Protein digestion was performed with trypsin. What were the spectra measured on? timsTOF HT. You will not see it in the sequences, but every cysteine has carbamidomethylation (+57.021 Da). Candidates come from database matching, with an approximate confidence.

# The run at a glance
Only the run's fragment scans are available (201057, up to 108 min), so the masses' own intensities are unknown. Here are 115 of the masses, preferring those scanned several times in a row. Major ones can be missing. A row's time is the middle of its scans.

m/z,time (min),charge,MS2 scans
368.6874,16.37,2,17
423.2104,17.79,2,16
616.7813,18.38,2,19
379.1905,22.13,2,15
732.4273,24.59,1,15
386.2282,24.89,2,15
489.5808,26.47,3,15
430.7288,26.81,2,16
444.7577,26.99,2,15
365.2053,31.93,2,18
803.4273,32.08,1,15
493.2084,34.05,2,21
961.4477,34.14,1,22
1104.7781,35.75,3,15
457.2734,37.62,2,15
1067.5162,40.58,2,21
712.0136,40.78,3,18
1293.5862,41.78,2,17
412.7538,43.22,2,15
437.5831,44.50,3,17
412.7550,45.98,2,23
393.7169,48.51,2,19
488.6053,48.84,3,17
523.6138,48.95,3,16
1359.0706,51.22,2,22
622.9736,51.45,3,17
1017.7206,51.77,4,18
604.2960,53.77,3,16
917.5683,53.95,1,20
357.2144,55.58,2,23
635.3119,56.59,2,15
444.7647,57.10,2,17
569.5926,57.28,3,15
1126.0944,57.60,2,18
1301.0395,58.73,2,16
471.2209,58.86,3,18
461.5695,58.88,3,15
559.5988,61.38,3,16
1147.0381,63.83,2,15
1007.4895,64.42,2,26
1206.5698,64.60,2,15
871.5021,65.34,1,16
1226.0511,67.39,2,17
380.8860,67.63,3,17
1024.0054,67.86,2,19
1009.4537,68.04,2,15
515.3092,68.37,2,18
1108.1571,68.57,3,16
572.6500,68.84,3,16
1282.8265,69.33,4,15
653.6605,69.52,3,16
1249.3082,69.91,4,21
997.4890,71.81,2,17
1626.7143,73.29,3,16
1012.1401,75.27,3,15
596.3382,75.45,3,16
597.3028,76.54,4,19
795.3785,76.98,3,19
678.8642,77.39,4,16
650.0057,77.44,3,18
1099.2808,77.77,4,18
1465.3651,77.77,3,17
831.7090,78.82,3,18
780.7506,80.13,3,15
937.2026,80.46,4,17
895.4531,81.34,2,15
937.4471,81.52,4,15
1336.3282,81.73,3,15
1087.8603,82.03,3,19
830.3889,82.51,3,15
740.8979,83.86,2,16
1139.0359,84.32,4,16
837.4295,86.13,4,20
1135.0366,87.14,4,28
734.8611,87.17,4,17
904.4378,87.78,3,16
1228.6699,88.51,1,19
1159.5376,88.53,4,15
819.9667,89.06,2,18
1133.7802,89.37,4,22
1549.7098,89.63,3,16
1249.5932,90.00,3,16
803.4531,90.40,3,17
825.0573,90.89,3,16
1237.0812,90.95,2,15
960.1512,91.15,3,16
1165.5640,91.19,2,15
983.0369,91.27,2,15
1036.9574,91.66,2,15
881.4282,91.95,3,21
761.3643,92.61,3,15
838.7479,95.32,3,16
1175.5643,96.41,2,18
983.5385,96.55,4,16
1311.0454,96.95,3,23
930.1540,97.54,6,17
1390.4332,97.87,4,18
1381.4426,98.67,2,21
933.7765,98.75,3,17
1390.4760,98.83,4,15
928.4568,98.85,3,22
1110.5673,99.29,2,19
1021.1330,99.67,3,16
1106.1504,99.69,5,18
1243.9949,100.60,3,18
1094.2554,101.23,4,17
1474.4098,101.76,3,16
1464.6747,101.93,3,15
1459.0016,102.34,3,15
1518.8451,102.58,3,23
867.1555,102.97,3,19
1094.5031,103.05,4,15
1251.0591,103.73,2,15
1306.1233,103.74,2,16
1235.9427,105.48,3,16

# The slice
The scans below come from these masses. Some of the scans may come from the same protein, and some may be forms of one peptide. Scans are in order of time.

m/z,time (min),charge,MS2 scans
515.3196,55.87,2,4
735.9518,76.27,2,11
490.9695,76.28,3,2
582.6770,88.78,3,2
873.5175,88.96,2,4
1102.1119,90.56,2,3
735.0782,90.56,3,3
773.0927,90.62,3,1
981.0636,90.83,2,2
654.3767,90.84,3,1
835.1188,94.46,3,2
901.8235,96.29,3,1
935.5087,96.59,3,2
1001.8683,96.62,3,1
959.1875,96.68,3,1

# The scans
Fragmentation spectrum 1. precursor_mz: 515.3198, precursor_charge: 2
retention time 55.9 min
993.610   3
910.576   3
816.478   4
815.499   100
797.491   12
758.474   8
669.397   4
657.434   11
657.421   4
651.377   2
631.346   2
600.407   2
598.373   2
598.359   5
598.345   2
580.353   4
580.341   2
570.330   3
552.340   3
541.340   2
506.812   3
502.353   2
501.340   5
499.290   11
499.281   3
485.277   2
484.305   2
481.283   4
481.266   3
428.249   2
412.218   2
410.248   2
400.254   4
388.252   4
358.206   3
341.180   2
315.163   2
Likeliest peptide: TIGTGVLAVAK [99%]
Peaks accounted for:
388.252 y4
501.340 y5
600.407 y6
657.434 y7
758.474 y8
815.499 y9
484.305 y5-NH3
797.491 y9-H2O
910.576 y10-H2O
412.218 b5-H2O
506.812 p-NH3²⁺
315.163 GTGV internal

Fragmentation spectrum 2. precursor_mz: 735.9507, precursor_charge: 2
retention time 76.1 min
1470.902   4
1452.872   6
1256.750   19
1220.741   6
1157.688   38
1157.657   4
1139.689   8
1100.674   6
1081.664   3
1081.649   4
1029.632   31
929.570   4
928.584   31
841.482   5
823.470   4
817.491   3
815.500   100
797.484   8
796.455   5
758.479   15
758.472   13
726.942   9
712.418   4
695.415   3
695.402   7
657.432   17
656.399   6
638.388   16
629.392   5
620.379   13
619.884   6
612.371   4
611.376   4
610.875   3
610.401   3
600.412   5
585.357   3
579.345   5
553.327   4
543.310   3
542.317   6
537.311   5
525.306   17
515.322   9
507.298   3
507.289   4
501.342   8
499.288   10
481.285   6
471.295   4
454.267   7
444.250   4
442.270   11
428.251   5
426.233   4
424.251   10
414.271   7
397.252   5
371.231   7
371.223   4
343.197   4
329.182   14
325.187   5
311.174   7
Against scan 1, this peptide measures about 441.26 Da heavier. Shared peaks include scan 1's y5, y6, y7, y8 and y9.
Likeliest peptide: TLVGATIGTGVLAVAK [99%]
Peaks accounted for:
501.342 y5
600.412 y6
657.432 y7
758.479 y8
815.500 y9
928.584 y10
1029.632 y11
515.322 y11²⁺
1100.674 y12
1157.688 y13
579.345 y13²⁺
1256.750 y14
371.231 b4
442.270 b5
543.310 b6
656.399 b7
797.484 y9-H2O
542.317 y12-NH3²⁺
1139.689 y13-H2O
619.884 y14-H2O²⁺
620.379 y14-NH3²⁺
424.251 b5-H2O
525.306 b6-H2O
638.388 b7-H2O
695.402 b8-H2O
796.455 b9-H2O
414.271 a5
726.942 p-H2O²⁺
1470.902 p
329.182 VGAT internal
343.197 GATI internal

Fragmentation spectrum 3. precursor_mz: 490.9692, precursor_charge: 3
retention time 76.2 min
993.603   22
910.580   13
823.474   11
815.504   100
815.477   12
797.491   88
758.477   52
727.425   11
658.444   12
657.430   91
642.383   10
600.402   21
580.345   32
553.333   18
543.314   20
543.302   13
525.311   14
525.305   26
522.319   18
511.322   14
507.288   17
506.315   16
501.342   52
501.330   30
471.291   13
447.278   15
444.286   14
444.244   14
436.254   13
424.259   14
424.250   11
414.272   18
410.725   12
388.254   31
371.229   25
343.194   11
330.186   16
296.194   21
Same neutral mass as scan 2, in a different charge state and at about the same time. The peaks in common include that scan's b4, b6, y5, y6, y7, y8 and y9.
Likeliest peptide: TLVGATIGTGVLAVAK [99%]
Peaks accounted for:
388.254 y4
501.342 y5
600.402 y6
657.430 y7
758.477 y8
815.504 y9
371.229 b4
543.314 b6
797.491 y9-H2O
910.580 y10-H2O
506.315 y11-H2O²⁺
296.194 b3-H2O
424.259 b5-H2O
525.305 b6-H2O

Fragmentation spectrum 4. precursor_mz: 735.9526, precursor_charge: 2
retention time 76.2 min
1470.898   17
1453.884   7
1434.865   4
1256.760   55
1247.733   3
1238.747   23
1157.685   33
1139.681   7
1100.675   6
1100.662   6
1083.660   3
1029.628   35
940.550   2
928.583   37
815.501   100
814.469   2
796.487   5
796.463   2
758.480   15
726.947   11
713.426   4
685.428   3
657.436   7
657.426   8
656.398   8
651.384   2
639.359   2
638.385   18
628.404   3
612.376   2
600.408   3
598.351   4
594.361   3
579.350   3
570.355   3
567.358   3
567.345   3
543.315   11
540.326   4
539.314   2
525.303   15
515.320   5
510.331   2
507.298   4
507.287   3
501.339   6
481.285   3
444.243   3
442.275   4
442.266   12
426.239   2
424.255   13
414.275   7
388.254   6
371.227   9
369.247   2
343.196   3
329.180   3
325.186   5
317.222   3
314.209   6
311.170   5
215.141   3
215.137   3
Same precursor as scan 2 and at about the same time. Recurring here: that scan's y9, y10, y11, y11²⁺, y12, y13, y13²⁺ and y14.
Likeliest peptide: TLVGATIGTGVLAVAK [99%]
Peaks accounted for:
317.222 y3
388.254 y4
501.339 y5
600.408 y6
657.426 y7
758.480 y8
815.501 y9
928.583 y10
1029.628 y11
515.320 y11²⁺
1100.662 y12
1157.685 y13
579.350 y13²⁺
1256.760 y14
685.428 y15²⁺
215.141 b2
314.209 b3
371.227 b4
442.266 b5
543.315 b6
656.398 b7
713.426 b8
814.469 b9
1083.660 b12
1139.681 y13-H2O
1238.747 y14-H2O
424.255 b5-H2O
525.303 b6-H2O
638.385 b7-H2O
796.463 b9-H2O
414.275 a5
628.404 a7
726.947 p-H2O²⁺
1470.898 p
329.180 VGAT internal
343.196 GATI internal

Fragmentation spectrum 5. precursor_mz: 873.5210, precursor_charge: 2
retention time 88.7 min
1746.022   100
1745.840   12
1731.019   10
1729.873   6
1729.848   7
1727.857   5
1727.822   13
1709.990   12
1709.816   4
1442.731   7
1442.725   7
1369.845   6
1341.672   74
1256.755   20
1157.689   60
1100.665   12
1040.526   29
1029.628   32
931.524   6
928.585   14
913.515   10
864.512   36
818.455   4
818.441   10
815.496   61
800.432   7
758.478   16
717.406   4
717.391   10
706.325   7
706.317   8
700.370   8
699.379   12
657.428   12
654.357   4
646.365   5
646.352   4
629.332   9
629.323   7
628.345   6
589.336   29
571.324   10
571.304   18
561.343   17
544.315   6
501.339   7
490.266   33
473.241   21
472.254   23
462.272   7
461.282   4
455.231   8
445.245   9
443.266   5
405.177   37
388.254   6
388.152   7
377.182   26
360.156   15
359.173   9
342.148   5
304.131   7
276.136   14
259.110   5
Compared with scan 4, the neutral mass is about 275.14 Da heavier. The peaks in common include that scan's y7, y8, y9, y10, y11, y12, y13 and y14. Moved by the same mass: scan 4's b2 to 490.266 (b4 here), b3 to 589.336 (b5 here), b4 to 646.352 (b6 here), b5 to 717.391 (b7 here), b6 to 818.441 (b8 here).
Likeliest peptide: QFTLVGATIGTGVLAVAK [99%]
Peaks accounted for:
388.254 y4
501.339 y5
657.428 y7
758.478 y8
815.496 y9
928.585 y10
1029.628 y11
1100.665 y12
1157.689 y13
1256.755 y14
1369.845 y15
276.136 b2
377.182 b3
490.266 b4
589.336 b5
646.352 b6
717.391 b7
818.441 b8
931.524 b9
259.110 b2-NH3
359.173 b3-H2O
360.156 b3-NH3
472.254 b4-H2O
473.241 b4-NH3
571.324 b5-H2O
628.345 b6-H2O
629.332 b6-NH3
699.379 b7-H2O
700.370 b7-NH3
800.432 b8-H2O
913.515 b9-H2O
462.272 a4
561.343 a5
864.512 p-H2O²⁺
1746.022 p

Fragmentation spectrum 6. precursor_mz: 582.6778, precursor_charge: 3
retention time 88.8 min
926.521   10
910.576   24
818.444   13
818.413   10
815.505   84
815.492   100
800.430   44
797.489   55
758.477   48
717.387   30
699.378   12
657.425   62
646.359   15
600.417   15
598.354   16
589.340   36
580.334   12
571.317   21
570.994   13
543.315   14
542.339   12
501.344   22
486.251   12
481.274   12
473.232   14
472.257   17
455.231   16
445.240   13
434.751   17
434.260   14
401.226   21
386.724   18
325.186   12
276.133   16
The same neutral mass as scan 5, at another charge and at about the same time. Shared peaks include that scan's b5, b6, b7, b8, y5, y7, y8 and y9.
Likeliest peptide: QFTLVGATIGTGVLAVAK [99%]
Peaks accounted for:
501.344 y5
600.417 y6
657.425 y7
758.477 y8
815.505 y9
276.133 b2
589.340 b5
646.359 b6
717.387 b7
818.444 b8
797.489 y9-H2O
910.576 y10-H2O
472.257 b4-H2O
473.232 b4-NH3
571.317 b5-H2O
699.378 b7-H2O
800.430 b8-H2O

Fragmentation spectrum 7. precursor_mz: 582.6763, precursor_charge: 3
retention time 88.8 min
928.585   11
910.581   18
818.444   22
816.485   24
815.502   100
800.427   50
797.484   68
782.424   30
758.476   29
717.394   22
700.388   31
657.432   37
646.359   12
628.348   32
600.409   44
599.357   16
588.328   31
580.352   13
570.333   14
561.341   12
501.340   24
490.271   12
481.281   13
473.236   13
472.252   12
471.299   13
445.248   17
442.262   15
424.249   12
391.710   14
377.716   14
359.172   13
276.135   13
The same precursor as scan 6 and at about the same time. Shared peaks include scan 6's b6, b7, b8, y5, y6, y7, y8 and y9.
Likeliest peptide: QFTLVGATIGTGVLAVAK [99%]
Peaks accounted for:
501.340 y5
600.409 y6
657.432 y7
758.476 y8
815.502 y9
928.585 y10
276.135 b2
490.271 b4
646.359 b6
717.394 b7
818.444 b8
797.484 y9-H2O
910.581 y10-H2O
359.172 b3-H2O
472.252 b4-H2O
473.236 b4-NH3
628.348 b6-H2O
800.427 b8-H2O

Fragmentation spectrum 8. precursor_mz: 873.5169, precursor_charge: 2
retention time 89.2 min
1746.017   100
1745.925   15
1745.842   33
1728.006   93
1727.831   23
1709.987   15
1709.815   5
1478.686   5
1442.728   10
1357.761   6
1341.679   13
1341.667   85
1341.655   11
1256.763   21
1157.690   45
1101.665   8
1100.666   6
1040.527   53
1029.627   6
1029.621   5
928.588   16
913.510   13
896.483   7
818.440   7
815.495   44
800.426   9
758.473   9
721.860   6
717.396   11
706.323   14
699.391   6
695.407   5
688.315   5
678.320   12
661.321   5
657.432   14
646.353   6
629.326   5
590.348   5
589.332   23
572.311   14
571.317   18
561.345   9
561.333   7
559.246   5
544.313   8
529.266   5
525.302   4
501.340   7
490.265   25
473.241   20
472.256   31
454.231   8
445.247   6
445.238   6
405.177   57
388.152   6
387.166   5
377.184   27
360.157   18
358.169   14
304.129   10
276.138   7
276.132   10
The same neutral mass as scan 6, at another charge and at about the same time. Recurring here: that scan's b5, b6, b7, b8, y5, y7, y8 and y9.
Likeliest peptide: QFTLVGATIGTGVLAVAK [99%]
Peaks accounted for:
501.340 y5
657.432 y7
758.473 y8
815.495 y9
928.588 y10
1029.627 y11
1100.666 y12
1157.690 y13
1256.763 y14
276.132 b2
377.184 b3
490.265 b4
589.332 b5
646.353 b6
717.396 b7
818.440 b8
360.157 b3-NH3
472.256 b4-H2O
473.241 b4-NH3
571.317 b5-H2O
572.311 b5-NH3
629.326 b6-NH3
699.391 b7-H2O
800.426 b8-H2O
913.510 b9-H2O
1746.017 p
1101.665 y12 isotope

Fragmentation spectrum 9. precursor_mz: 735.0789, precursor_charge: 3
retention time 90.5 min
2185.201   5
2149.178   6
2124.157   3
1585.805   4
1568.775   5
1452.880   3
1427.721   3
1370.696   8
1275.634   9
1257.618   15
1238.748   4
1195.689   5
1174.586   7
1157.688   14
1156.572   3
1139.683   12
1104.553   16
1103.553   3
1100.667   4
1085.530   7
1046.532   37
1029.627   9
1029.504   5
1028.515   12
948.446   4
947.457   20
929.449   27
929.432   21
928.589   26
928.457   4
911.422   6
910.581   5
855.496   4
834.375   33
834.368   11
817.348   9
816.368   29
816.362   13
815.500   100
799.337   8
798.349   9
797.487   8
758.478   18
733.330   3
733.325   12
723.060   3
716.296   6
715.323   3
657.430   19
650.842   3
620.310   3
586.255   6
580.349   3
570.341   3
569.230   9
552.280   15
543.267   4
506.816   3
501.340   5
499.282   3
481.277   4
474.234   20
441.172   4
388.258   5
Compared with scan 5, the neutral mass is about 457.19 Da heavier. The peaks in common include that scan's y5, y7, y8, y9, y10, y11, y12 and y13. Shifted by that mass: scan 5's b2 to 733.325 (b6 here), b3 to 834.375 (b7 here), b4 to 947.457 (b8 here), b5 to 1046.532 (b9 here), b6 to 1103.553 (b10 here).
Likeliest peptide: QNTNQFTLVGATIGTGVLAVAK [99%]
Peaks accounted for:
388.258 y4
501.340 y5
657.430 y7
758.478 y8
815.500 y9
928.589 y10
1029.627 y11
1100.667 y12
1157.688 y13
586.255 b5
733.325 b6
834.375 b7
947.457 b8
1046.532 b9
1103.553 b10
1174.586 b11
1275.634 b12
797.487 y9-H2O
910.581 y10-H2O
1139.683 y13-H2O
570.341 y13-H2O²⁺
1238.748 y14-H2O
1452.880 y16-H2O
441.172 b4-NH3
569.230 b5-NH3
715.323 b6-H2O
716.296 b6-NH3
816.362 b7-H2O
817.348 b7-NH3
929.449 b8-H2O
1028.515 b9-H2O
1029.504 b9-NH3
1085.530 b10-H2O
1156.572 b11-H2O
1257.618 b12-H2O
1370.696 b13-H2O
1427.721 b14-H2O
1585.805 b16-H2O

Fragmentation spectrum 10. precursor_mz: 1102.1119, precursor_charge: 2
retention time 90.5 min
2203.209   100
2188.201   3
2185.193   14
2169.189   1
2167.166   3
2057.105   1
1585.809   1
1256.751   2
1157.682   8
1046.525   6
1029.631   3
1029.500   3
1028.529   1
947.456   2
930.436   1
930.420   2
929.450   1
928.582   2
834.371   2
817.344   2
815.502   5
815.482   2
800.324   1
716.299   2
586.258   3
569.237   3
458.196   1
The same neutral mass as scan 9, in a different charge state and at about the same time. Shared peaks include scan 9's b5, b7, b8, b9, y9, y10, y11 and y13.
Likeliest peptide: QNTNQFTLVGATIGTGVLAVAK [90%]
Peaks accounted for:
815.502 y9
928.582 y10
1029.631 y11
1157.682 y13
1256.751 y14
458.196 b4
586.258 b5
834.371 b7
947.456 b8
1046.525 b9
2057.105 b21
569.237 b5-NH3
716.299 b6-NH3
817.344 b7-NH3
929.450 b8-H2O
930.436 b8-NH3
1029.500 b9-NH3
1585.809 b16-H2O
2203.209 p

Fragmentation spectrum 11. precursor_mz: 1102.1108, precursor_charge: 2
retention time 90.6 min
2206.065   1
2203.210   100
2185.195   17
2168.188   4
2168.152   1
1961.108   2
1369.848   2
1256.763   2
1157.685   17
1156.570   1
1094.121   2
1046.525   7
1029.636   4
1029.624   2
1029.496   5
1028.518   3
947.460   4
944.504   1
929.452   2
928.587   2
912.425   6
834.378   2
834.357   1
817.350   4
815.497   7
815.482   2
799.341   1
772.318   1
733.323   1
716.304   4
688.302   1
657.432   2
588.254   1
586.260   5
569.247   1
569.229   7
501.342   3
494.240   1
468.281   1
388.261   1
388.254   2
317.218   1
Same precursor as scan 10 and at about the same time. Recurring here: scan 10's b7, b8, b9, y9, y10, y11, y13 and y14.
Likeliest peptide: QNTNQFTLVGATIGTGVLAVAK [99%]
Peaks accounted for:
317.218 y3
388.254 y4
501.342 y5
657.432 y7
815.497 y9
928.587 y10
1029.636 y11
1157.685 y13
1256.763 y14
1369.848 y15
1961.108 y20
586.260 b5
733.323 b6
834.378 b7
947.460 b8
1046.525 b9
569.229 b5-NH3
716.304 b6-NH3
817.350 b7-NH3
929.452 b8-H2O
1028.518 b9-H2O
1029.496 b9-NH3
1156.570 b11-H2O
2203.210 p

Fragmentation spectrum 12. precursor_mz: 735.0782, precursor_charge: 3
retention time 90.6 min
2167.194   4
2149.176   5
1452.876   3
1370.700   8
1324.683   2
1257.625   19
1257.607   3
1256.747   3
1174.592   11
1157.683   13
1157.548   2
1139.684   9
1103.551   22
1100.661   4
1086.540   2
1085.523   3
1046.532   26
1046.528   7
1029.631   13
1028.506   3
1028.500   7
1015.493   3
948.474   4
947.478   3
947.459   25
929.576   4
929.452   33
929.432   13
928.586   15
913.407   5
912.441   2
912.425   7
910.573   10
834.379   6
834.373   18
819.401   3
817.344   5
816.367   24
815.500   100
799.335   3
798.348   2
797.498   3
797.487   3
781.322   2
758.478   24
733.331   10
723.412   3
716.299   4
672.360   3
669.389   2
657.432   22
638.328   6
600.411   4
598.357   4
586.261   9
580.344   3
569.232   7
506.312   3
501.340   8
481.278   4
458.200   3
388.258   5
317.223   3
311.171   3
The same precursor as scan 9 and at about the same time. Shared peaks include scan 9's y5, y7, y8, y9, y10, y11, y12 and y13.
Likeliest peptide: QNTNQFTLVGATIGTGVLAVAK [99%]
Peaks accounted for:
317.223 y3
388.258 y4
501.340 y5
600.411 y6
657.432 y7
758.478 y8
815.500 y9
928.586 y10
1029.631 y11
1100.661 y12
1157.683 y13
1256.747 y14
458.200 b4
586.261 b5
733.331 b6
834.373 b7
947.459 b8
1046.528 b9
1103.551 b10
1174.592 b11
797.487 y9-H2O
910.573 y10-H2O
506.312 y11-H2O²⁺
1139.684 y13-H2O
1452.876 y16-H2O
569.232 b5-NH3
716.299 b6-NH3
816.367 b7-H2O
817.344 b7-NH3
929.452 b8-H2O
1028.506 b9-H2O
1085.523 b10-H2O
1086.540 b10-NH3
1157.548 b11-NH3
1257.625 b12-H2O
1370.700 b13-H2O

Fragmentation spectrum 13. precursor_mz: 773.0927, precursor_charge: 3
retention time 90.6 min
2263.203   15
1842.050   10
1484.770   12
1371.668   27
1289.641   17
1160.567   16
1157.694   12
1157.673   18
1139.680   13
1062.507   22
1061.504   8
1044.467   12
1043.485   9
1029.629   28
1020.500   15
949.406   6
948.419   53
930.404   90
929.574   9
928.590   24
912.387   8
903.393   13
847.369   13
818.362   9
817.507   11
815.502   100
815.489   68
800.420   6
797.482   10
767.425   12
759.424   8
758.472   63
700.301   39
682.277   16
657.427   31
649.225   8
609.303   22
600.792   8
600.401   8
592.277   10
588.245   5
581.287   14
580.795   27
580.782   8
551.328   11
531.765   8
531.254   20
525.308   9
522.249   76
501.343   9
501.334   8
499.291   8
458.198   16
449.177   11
Against scan 9, the neutral mass is about 114.04 Da heavier. The peaks in common include scan 9's y5, y7, y8, y9, y10, y11 and y13. Shifted by that mass: scan 9's b5 to 700.301 (b6 here), b6 to 847.369 (b7 here), b7 to 948.419 (b8 here), b8 to 1061.504 (b9 here), b9 to 1160.567 (b10 here).
Likeliest peptide: NQNTNQFTLVGATIGTGVLAVAK [99%]
Peaks accounted for:
501.343 y5
600.401 y6
657.427 y7
758.472 y8
815.502 y9
928.590 y10
1029.629 y11
1157.694 y13
458.198 b4
700.301 b6
847.369 b7
948.419 b8
1061.504 b9
1160.567 b10
797.482 y9-H2O
1139.680 y13-H2O
1842.050 y19-H2O
682.277 b6-H2O
930.404 b8-H2O
1043.485 b9-H2O
1044.467 b9-NH3
1371.668 b13-H2O
1484.770 b14-H2O
767.425 p-NH3³⁺

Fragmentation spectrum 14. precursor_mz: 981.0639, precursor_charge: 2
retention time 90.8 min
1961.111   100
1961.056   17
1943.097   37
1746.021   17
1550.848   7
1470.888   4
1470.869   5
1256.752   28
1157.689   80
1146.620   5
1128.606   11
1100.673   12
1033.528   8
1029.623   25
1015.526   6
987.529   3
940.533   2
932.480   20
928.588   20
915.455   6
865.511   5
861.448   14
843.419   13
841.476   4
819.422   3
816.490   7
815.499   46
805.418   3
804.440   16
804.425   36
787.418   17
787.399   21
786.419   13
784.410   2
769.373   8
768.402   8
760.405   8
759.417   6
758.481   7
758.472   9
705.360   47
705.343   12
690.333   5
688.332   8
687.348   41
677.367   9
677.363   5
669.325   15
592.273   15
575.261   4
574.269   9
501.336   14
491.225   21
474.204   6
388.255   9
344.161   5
Relative to scan 5, this peptide measures about 215.09 Da heavier. Shared peaks include that scan's y5, y8, y9, y10, y11, y12, y13 and y14. Shifted by that mass: scan 5's b2 to 491.225 (b4 here), b3 to 592.273 (b5 here), b4 to 705.360 (b6 here), b5 to 804.425 (b7 here), b6 to 861.448 (b8 here).
Likeliest peptide: TNQFTLVGATIGTGVLAVAK [99%]
Peaks accounted for:
388.255 y4
501.336 y5
758.481 y8
815.499 y9
928.588 y10
1029.623 y11
1100.673 y12
1157.689 y13
1256.752 y14
1470.888 y16
1746.021 y18
344.161 b3
491.225 b4
592.273 b5
705.360 b6
804.425 b7
861.448 b8
932.480 b9
1033.528 b10
1146.620 b11
474.204 b4-NH3
574.269 b5-H2O
687.348 b6-H2O
688.332 b6-NH3
786.419 b7-H2O
787.399 b7-NH3
915.455 b9-NH3
1015.526 b10-H2O
1128.606 b11-H2O
677.363 a6
1961.111 p

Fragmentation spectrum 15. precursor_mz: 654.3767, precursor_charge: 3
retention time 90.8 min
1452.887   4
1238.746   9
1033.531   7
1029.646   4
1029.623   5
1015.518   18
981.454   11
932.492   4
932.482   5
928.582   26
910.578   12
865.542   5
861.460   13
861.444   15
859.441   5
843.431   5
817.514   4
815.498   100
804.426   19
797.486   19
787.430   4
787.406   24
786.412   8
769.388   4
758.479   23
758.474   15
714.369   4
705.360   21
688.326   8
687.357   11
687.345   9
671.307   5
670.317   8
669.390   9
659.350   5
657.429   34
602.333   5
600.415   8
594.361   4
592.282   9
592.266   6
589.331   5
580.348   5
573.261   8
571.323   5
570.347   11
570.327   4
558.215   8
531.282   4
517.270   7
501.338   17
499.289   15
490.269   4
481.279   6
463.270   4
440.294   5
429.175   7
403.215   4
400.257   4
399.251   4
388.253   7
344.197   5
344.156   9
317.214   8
Same neutral mass as scan 14, in a different charge state and at about the same time. The peaks in common include that scan's b9, b10, y4, y5, y8, y9, y10 and y11.
Likeliest peptide: TNQFTLVGATIGTGVLAVAK [99%]
Peaks accounted for:
317.214 y3
388.253 y4
501.338 y5
600.415 y6
657.429 y7
758.479 y8
815.498 y9
928.582 y10
1029.623 y11
344.156 b3
592.266 b5
705.360 b6
804.426 b7
861.444 b8
932.482 b9
1033.531 b10
797.486 y9-H2O
399.251 y9-H2O²⁺
910.578 y10-H2O
570.347 y13-H2O²⁺
1238.746 y14-H2O
1452.887 y16-H2O
687.345 b6-H2O
688.326 b6-NH3
786.412 b7-H2O
787.406 b7-NH3
843.431 b8-H2O
1015.518 b10-H2O
490.269 QFTL internal

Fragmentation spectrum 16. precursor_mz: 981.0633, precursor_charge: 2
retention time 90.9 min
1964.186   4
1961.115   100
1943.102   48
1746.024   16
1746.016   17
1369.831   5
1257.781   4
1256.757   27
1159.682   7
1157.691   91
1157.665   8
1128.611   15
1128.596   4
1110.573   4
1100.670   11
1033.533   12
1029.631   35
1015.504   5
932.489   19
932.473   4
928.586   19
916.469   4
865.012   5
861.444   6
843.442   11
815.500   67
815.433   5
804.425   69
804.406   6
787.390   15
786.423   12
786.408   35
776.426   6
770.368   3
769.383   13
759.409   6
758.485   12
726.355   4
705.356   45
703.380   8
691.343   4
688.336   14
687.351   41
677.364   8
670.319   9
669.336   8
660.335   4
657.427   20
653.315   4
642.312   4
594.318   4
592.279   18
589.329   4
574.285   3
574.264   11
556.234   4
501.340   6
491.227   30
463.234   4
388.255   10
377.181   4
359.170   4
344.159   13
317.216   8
Same precursor as scan 14 and at about the same time. Recurring here: that scan's y8, y9, y10, y11, y12, y13, y14 and y18.
Likeliest peptide: TNQFTLVGATIGTGVLAVAK [99%]
Peaks accounted for:
317.216 y3
388.255 y4
501.340 y5
657.427 y7
758.485 y8
815.500 y9
928.586 y10
1029.631 y11
1100.670 y12
1157.691 y13
1256.757 y14
1369.831 y15
1746.016 y18
344.159 b3
491.227 b4
592.279 b5
705.356 b6
804.425 b7
861.444 b8
932.489 b9
1033.533 b10
865.012 y18-NH3²⁺
574.264 b5-H2O
687.351 b6-H2O
688.336 b6-NH3
786.408 b7-H2O
787.390 b7-NH3
843.442 b8-H2O
1128.611 b11-H2O
677.364 a6
776.426 a7
1961.115 p
359.170 QFT-H2O internal
377.181 QFT internal

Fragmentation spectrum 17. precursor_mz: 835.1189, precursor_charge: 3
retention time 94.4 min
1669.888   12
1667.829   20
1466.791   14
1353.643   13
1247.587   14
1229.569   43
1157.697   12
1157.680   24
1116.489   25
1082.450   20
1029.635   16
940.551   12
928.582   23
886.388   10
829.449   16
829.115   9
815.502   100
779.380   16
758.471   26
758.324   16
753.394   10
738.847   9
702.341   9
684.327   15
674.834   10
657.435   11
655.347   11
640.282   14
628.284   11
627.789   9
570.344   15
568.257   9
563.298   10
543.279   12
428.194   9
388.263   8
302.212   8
Compared with scan 13, the neutral mass is about 186.08 Da heavier. Shared peaks include scan 13's y7, y8, y9, y10, y11 and y13. Shifted by that mass: scan 13's b6 to 886.388 (b7 here), b9 to 1247.587 (b10 here).
Likeliest peptide: WNQNTNQFTLVGATIGTGVLAVAK [90%]
Peaks accounted for:
657.435 y7
758.471 y8
815.502 y9
928.582 y10
1029.635 y11
1157.697 y13
758.324 b6
886.388 b7
1247.587 b10
570.344 y13-H2O²⁺
1116.489 b9-H2O
1229.569 b10-H2O
829.115 p-H2O³⁺
829.449 p-NH3³⁺

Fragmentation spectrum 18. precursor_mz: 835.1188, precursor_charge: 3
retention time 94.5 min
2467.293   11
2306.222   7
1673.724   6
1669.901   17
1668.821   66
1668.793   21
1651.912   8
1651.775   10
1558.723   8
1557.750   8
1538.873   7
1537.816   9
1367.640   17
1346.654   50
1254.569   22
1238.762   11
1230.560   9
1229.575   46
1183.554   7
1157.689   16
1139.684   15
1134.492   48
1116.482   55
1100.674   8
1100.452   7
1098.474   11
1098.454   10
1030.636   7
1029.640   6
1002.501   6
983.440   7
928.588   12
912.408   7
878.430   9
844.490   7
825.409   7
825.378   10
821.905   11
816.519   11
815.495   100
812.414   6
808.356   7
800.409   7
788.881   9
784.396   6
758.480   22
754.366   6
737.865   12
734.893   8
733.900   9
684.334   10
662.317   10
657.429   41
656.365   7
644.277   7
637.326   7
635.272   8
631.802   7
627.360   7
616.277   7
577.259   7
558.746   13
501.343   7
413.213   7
The same precursor as scan 17 and at about the same time. Shared peaks include that scan's y7, y8, y9, y10, y11 and y13.
Likeliest peptide: WNQNTNQFTLVGATIGTGVLAVAK [90%]
Peaks accounted for:
501.343 y5
657.429 y7
758.480 y8
815.495 y9
928.588 y10
1029.640 y11
1100.674 y12
1157.689 y13
644.277 b5
1134.492 b9
1346.654 b11
1139.684 y13-H2O
1238.762 y14-H2O
1116.482 b9-H2O
1229.575 b10-H2O
1230.560 b10-NH3
1557.750 b14-H2O
1558.723 b14-NH3
1030.636 y11 isotope

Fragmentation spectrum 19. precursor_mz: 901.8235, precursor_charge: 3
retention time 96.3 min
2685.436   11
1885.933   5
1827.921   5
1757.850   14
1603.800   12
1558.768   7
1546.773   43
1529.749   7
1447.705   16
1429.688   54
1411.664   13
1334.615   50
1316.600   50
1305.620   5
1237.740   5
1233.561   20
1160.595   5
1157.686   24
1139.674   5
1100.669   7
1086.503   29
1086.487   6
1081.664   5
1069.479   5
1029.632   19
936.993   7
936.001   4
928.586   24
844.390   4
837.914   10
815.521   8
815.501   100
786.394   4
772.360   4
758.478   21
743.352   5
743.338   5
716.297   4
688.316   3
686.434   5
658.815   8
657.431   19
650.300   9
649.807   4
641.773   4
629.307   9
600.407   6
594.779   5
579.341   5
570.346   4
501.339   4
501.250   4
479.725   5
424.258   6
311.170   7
Against scan 17, the neutral mass is about 200.11 Da heavier. Recurring here: that scan's y7, y8, y9, y10, y11 and y13. Moved by the same mass: that scan's b7 to 1086.503 (b9 here), b10 to 1447.705 (b12 here).
Likeliest peptide: VTWNQNTNQFTLVGATIGTGVLAVAK [99%]
Peaks accounted for:
501.339 y5
600.407 y6
657.431 y7
758.478 y8
815.501 y9
928.586 y10
1029.632 y11
1100.669 y12
1157.686 y13
579.341 y13²⁺
501.250 b4
629.307 b5
743.352 b6
844.390 b7
1086.503 b9
1233.561 b10
1334.615 b11
1447.705 b12
1546.773 b13
1603.800 b14
1139.674 y13-H2O
570.346 y13-H2O²⁺
1069.479 b9-NH3
1316.600 b11-H2O
1429.688 b12-H2O
1529.749 b13-NH3
1757.850 b16-H2O

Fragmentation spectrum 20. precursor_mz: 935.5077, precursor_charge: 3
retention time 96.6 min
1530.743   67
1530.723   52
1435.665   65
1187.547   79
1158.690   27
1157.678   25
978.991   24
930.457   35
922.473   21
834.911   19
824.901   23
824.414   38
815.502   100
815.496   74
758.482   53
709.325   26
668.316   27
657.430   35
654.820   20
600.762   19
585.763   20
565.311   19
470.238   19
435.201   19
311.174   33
Against scan 19, the neutral mass is about 101.05 Da heavier. Shared peaks include that scan's y7, y8, y9 and y13. Moved by the same mass: scan 19's b9 to 1187.547 (b10 here), b11 to 1435.665 (b12 here).
Likeliest peptide: TVTWNQNTNQFTLVGATIGTGVLAVAK [60%]
Peaks accounted for:
657.430 y7
758.482 y8
815.496 y9
1157.678 y13
1187.547 b10
1435.665 b12
470.238 b4-H2O
1530.743 b13-H2O
1158.690 y13 isotope

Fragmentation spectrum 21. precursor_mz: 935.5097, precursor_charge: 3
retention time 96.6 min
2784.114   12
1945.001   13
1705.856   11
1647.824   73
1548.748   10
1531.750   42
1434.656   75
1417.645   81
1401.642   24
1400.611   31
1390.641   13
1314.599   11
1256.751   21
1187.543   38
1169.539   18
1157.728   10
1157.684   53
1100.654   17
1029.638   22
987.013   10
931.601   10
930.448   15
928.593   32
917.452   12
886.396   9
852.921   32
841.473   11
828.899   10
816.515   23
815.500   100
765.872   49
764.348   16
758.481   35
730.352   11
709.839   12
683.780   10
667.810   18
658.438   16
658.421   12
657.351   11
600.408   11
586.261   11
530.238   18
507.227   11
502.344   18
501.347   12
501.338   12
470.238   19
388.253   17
Against scan 19, this peptide measures about 101.06 Da heavier. The peaks in common include that scan's y5, y6, y8, y9, y10, y11, y12 and y13. Moved by the same mass: that scan's b5 to 730.352 (b6 here), b9 to 1187.543 (b10 here), b12 to 1548.748 (b13 here), b13 to 1647.824 (b14 here).
Likeliest peptide: TVTWNQNTNQFTLVGATIGTGVLAVAK [90%]
Peaks accounted for:
388.253 y4
501.338 y5
600.408 y6
758.481 y8
815.500 y9
928.593 y10
1029.638 y11
1100.654 y12
1157.684 y13
1256.751 y14
730.352 b6
1187.543 b10
1548.748 b13
1647.824 b14
470.238 b4-H2O
1169.539 b10-H2O
1417.645 b12-H2O
530.238 TWNQ internal

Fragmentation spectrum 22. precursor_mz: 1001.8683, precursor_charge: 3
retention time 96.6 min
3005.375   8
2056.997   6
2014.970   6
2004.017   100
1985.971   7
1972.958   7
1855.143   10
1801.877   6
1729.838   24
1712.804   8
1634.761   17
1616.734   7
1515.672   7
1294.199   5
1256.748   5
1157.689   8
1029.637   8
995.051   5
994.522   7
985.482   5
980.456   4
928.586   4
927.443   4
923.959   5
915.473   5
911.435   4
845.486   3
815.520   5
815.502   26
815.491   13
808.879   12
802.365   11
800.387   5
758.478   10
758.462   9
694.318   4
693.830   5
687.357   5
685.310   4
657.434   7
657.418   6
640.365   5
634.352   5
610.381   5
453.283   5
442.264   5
Relative to scan 21, this peptide measures about 199.08 Da heavier. Shared peaks include scan 21's y8, y9, y10, y11, y13 and y14.
Likeliest peptide: QATVTWNQNTNQFTLVGATIGTGVLAVAK [90%]
Peaks accounted for:
657.434 y7
758.478 y8
815.502 y9
928.586 y10
1029.637 y11
1157.689 y13
1256.748 y14
687.357 b6
1634.761 b14
1294.199 y25-NH3²⁺
911.435 b8-H2O
1616.734 b14-H2O
1729.838 b15-H2O

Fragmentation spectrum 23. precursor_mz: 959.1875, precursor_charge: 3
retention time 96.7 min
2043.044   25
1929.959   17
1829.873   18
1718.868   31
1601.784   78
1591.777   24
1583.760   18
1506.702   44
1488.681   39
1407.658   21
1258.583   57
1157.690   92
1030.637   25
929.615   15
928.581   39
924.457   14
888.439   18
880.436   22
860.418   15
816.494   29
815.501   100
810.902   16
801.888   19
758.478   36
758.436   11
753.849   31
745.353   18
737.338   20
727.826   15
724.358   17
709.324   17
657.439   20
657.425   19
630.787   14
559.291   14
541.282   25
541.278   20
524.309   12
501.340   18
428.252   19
Compared with scan 21, the neutral mass is about 71.03 Da heavier. Recurring here: scan 21's y5, y8, y9, y10 and y13. Moved by the same mass: scan 21's b10 to 1258.583 (b11 here), b14 to 1718.868 (b15 here).
Likeliest peptide: ATVTWNQNTNQFTLVGATIGTGVLAVAK [90%]
Peaks accounted for:
501.340 y5
657.425 y7
758.478 y8
815.501 y9
928.581 y10
1157.690 y13
559.291 b5
1258.583 b11
1506.702 b13
1718.868 b15
541.278 b5-H2O
1488.681 b13-H2O
1601.784 b14-H2O
1829.873 b17-NH3
1929.959 b18-H2O
2043.044 b19-H2O

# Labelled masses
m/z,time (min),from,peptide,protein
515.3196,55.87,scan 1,TIGTGVLAVAK,Uncharacterized protein (A0A6M4B9K2)
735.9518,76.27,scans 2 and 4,TLVGATIGTGVLAVAK,Uncharacterized protein (A0A6M4B9K2)
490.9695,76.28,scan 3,TLVGATIGTGVLAVAK,Uncharacterized protein (A0A6M4B9K2)
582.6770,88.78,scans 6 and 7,QFTLVGATIGTGVLAVAK,Uncharacterized protein (A0A6M4B9K2)
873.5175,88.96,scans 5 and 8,QFTLVGATIGTGVLAVAK,Uncharacterized protein (A0A6M4B9K2)
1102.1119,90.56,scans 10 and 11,QNTNQFTLVGATIGTGVLAVAK,Uncharacterized protein (A0A6M4B9K2)
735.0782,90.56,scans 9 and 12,QNTNQFTLVGATIGTGVLAVAK,Uncharacterized protein (A0A6M4B9K2)
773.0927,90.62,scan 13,NQNTNQFTLVGATIGTGVLAVAK,Uncharacterized protein (A0A6M4B9K2)
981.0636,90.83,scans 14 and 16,TNQFTLVGATIGTGVLAVAK,Uncharacterized protein (A0A6M4B9K2)
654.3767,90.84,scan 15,TNQFTLVGATIGTGVLAVAK,Uncharacterized protein (A0A6M4B9K2)
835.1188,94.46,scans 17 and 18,WNQNTNQFTLVGATIGTGVLAVAK,Uncharacterized protein (A0A6M4B9K2)
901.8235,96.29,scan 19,VTWNQNTNQFTLVGATIGTGVLAVAK,Uncharacterized protein (A0A6M4B9K2)
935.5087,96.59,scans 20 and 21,TVTWNQNTNQFTLVGATIGTGVLAVAK,Uncharacterized protein (A0A6M4B9K2)
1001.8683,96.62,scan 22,QATVTWNQNTNQFTLVGATIGTGVLAVAK,Uncharacterized protein (A0A6M4B9K2)
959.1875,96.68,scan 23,ATVTWNQNTNQFTLVGATIGTGVLAVAK,Uncharacterized protein (A0A6M4B9K2)

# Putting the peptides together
- Scans 1, 2, 3, 4, 5, 6, 7, 8, 9, 10, 11, 12, 13, 14, 15, 16, 17, 18, 19, 21, 22 and 23: 11 peptides of Uncharacterized protein (A0A6M4B9K2, Pseudomonas phage Epa15). These scans cover residues 129-157 of its 475 residues. Scan 20 may belong here too.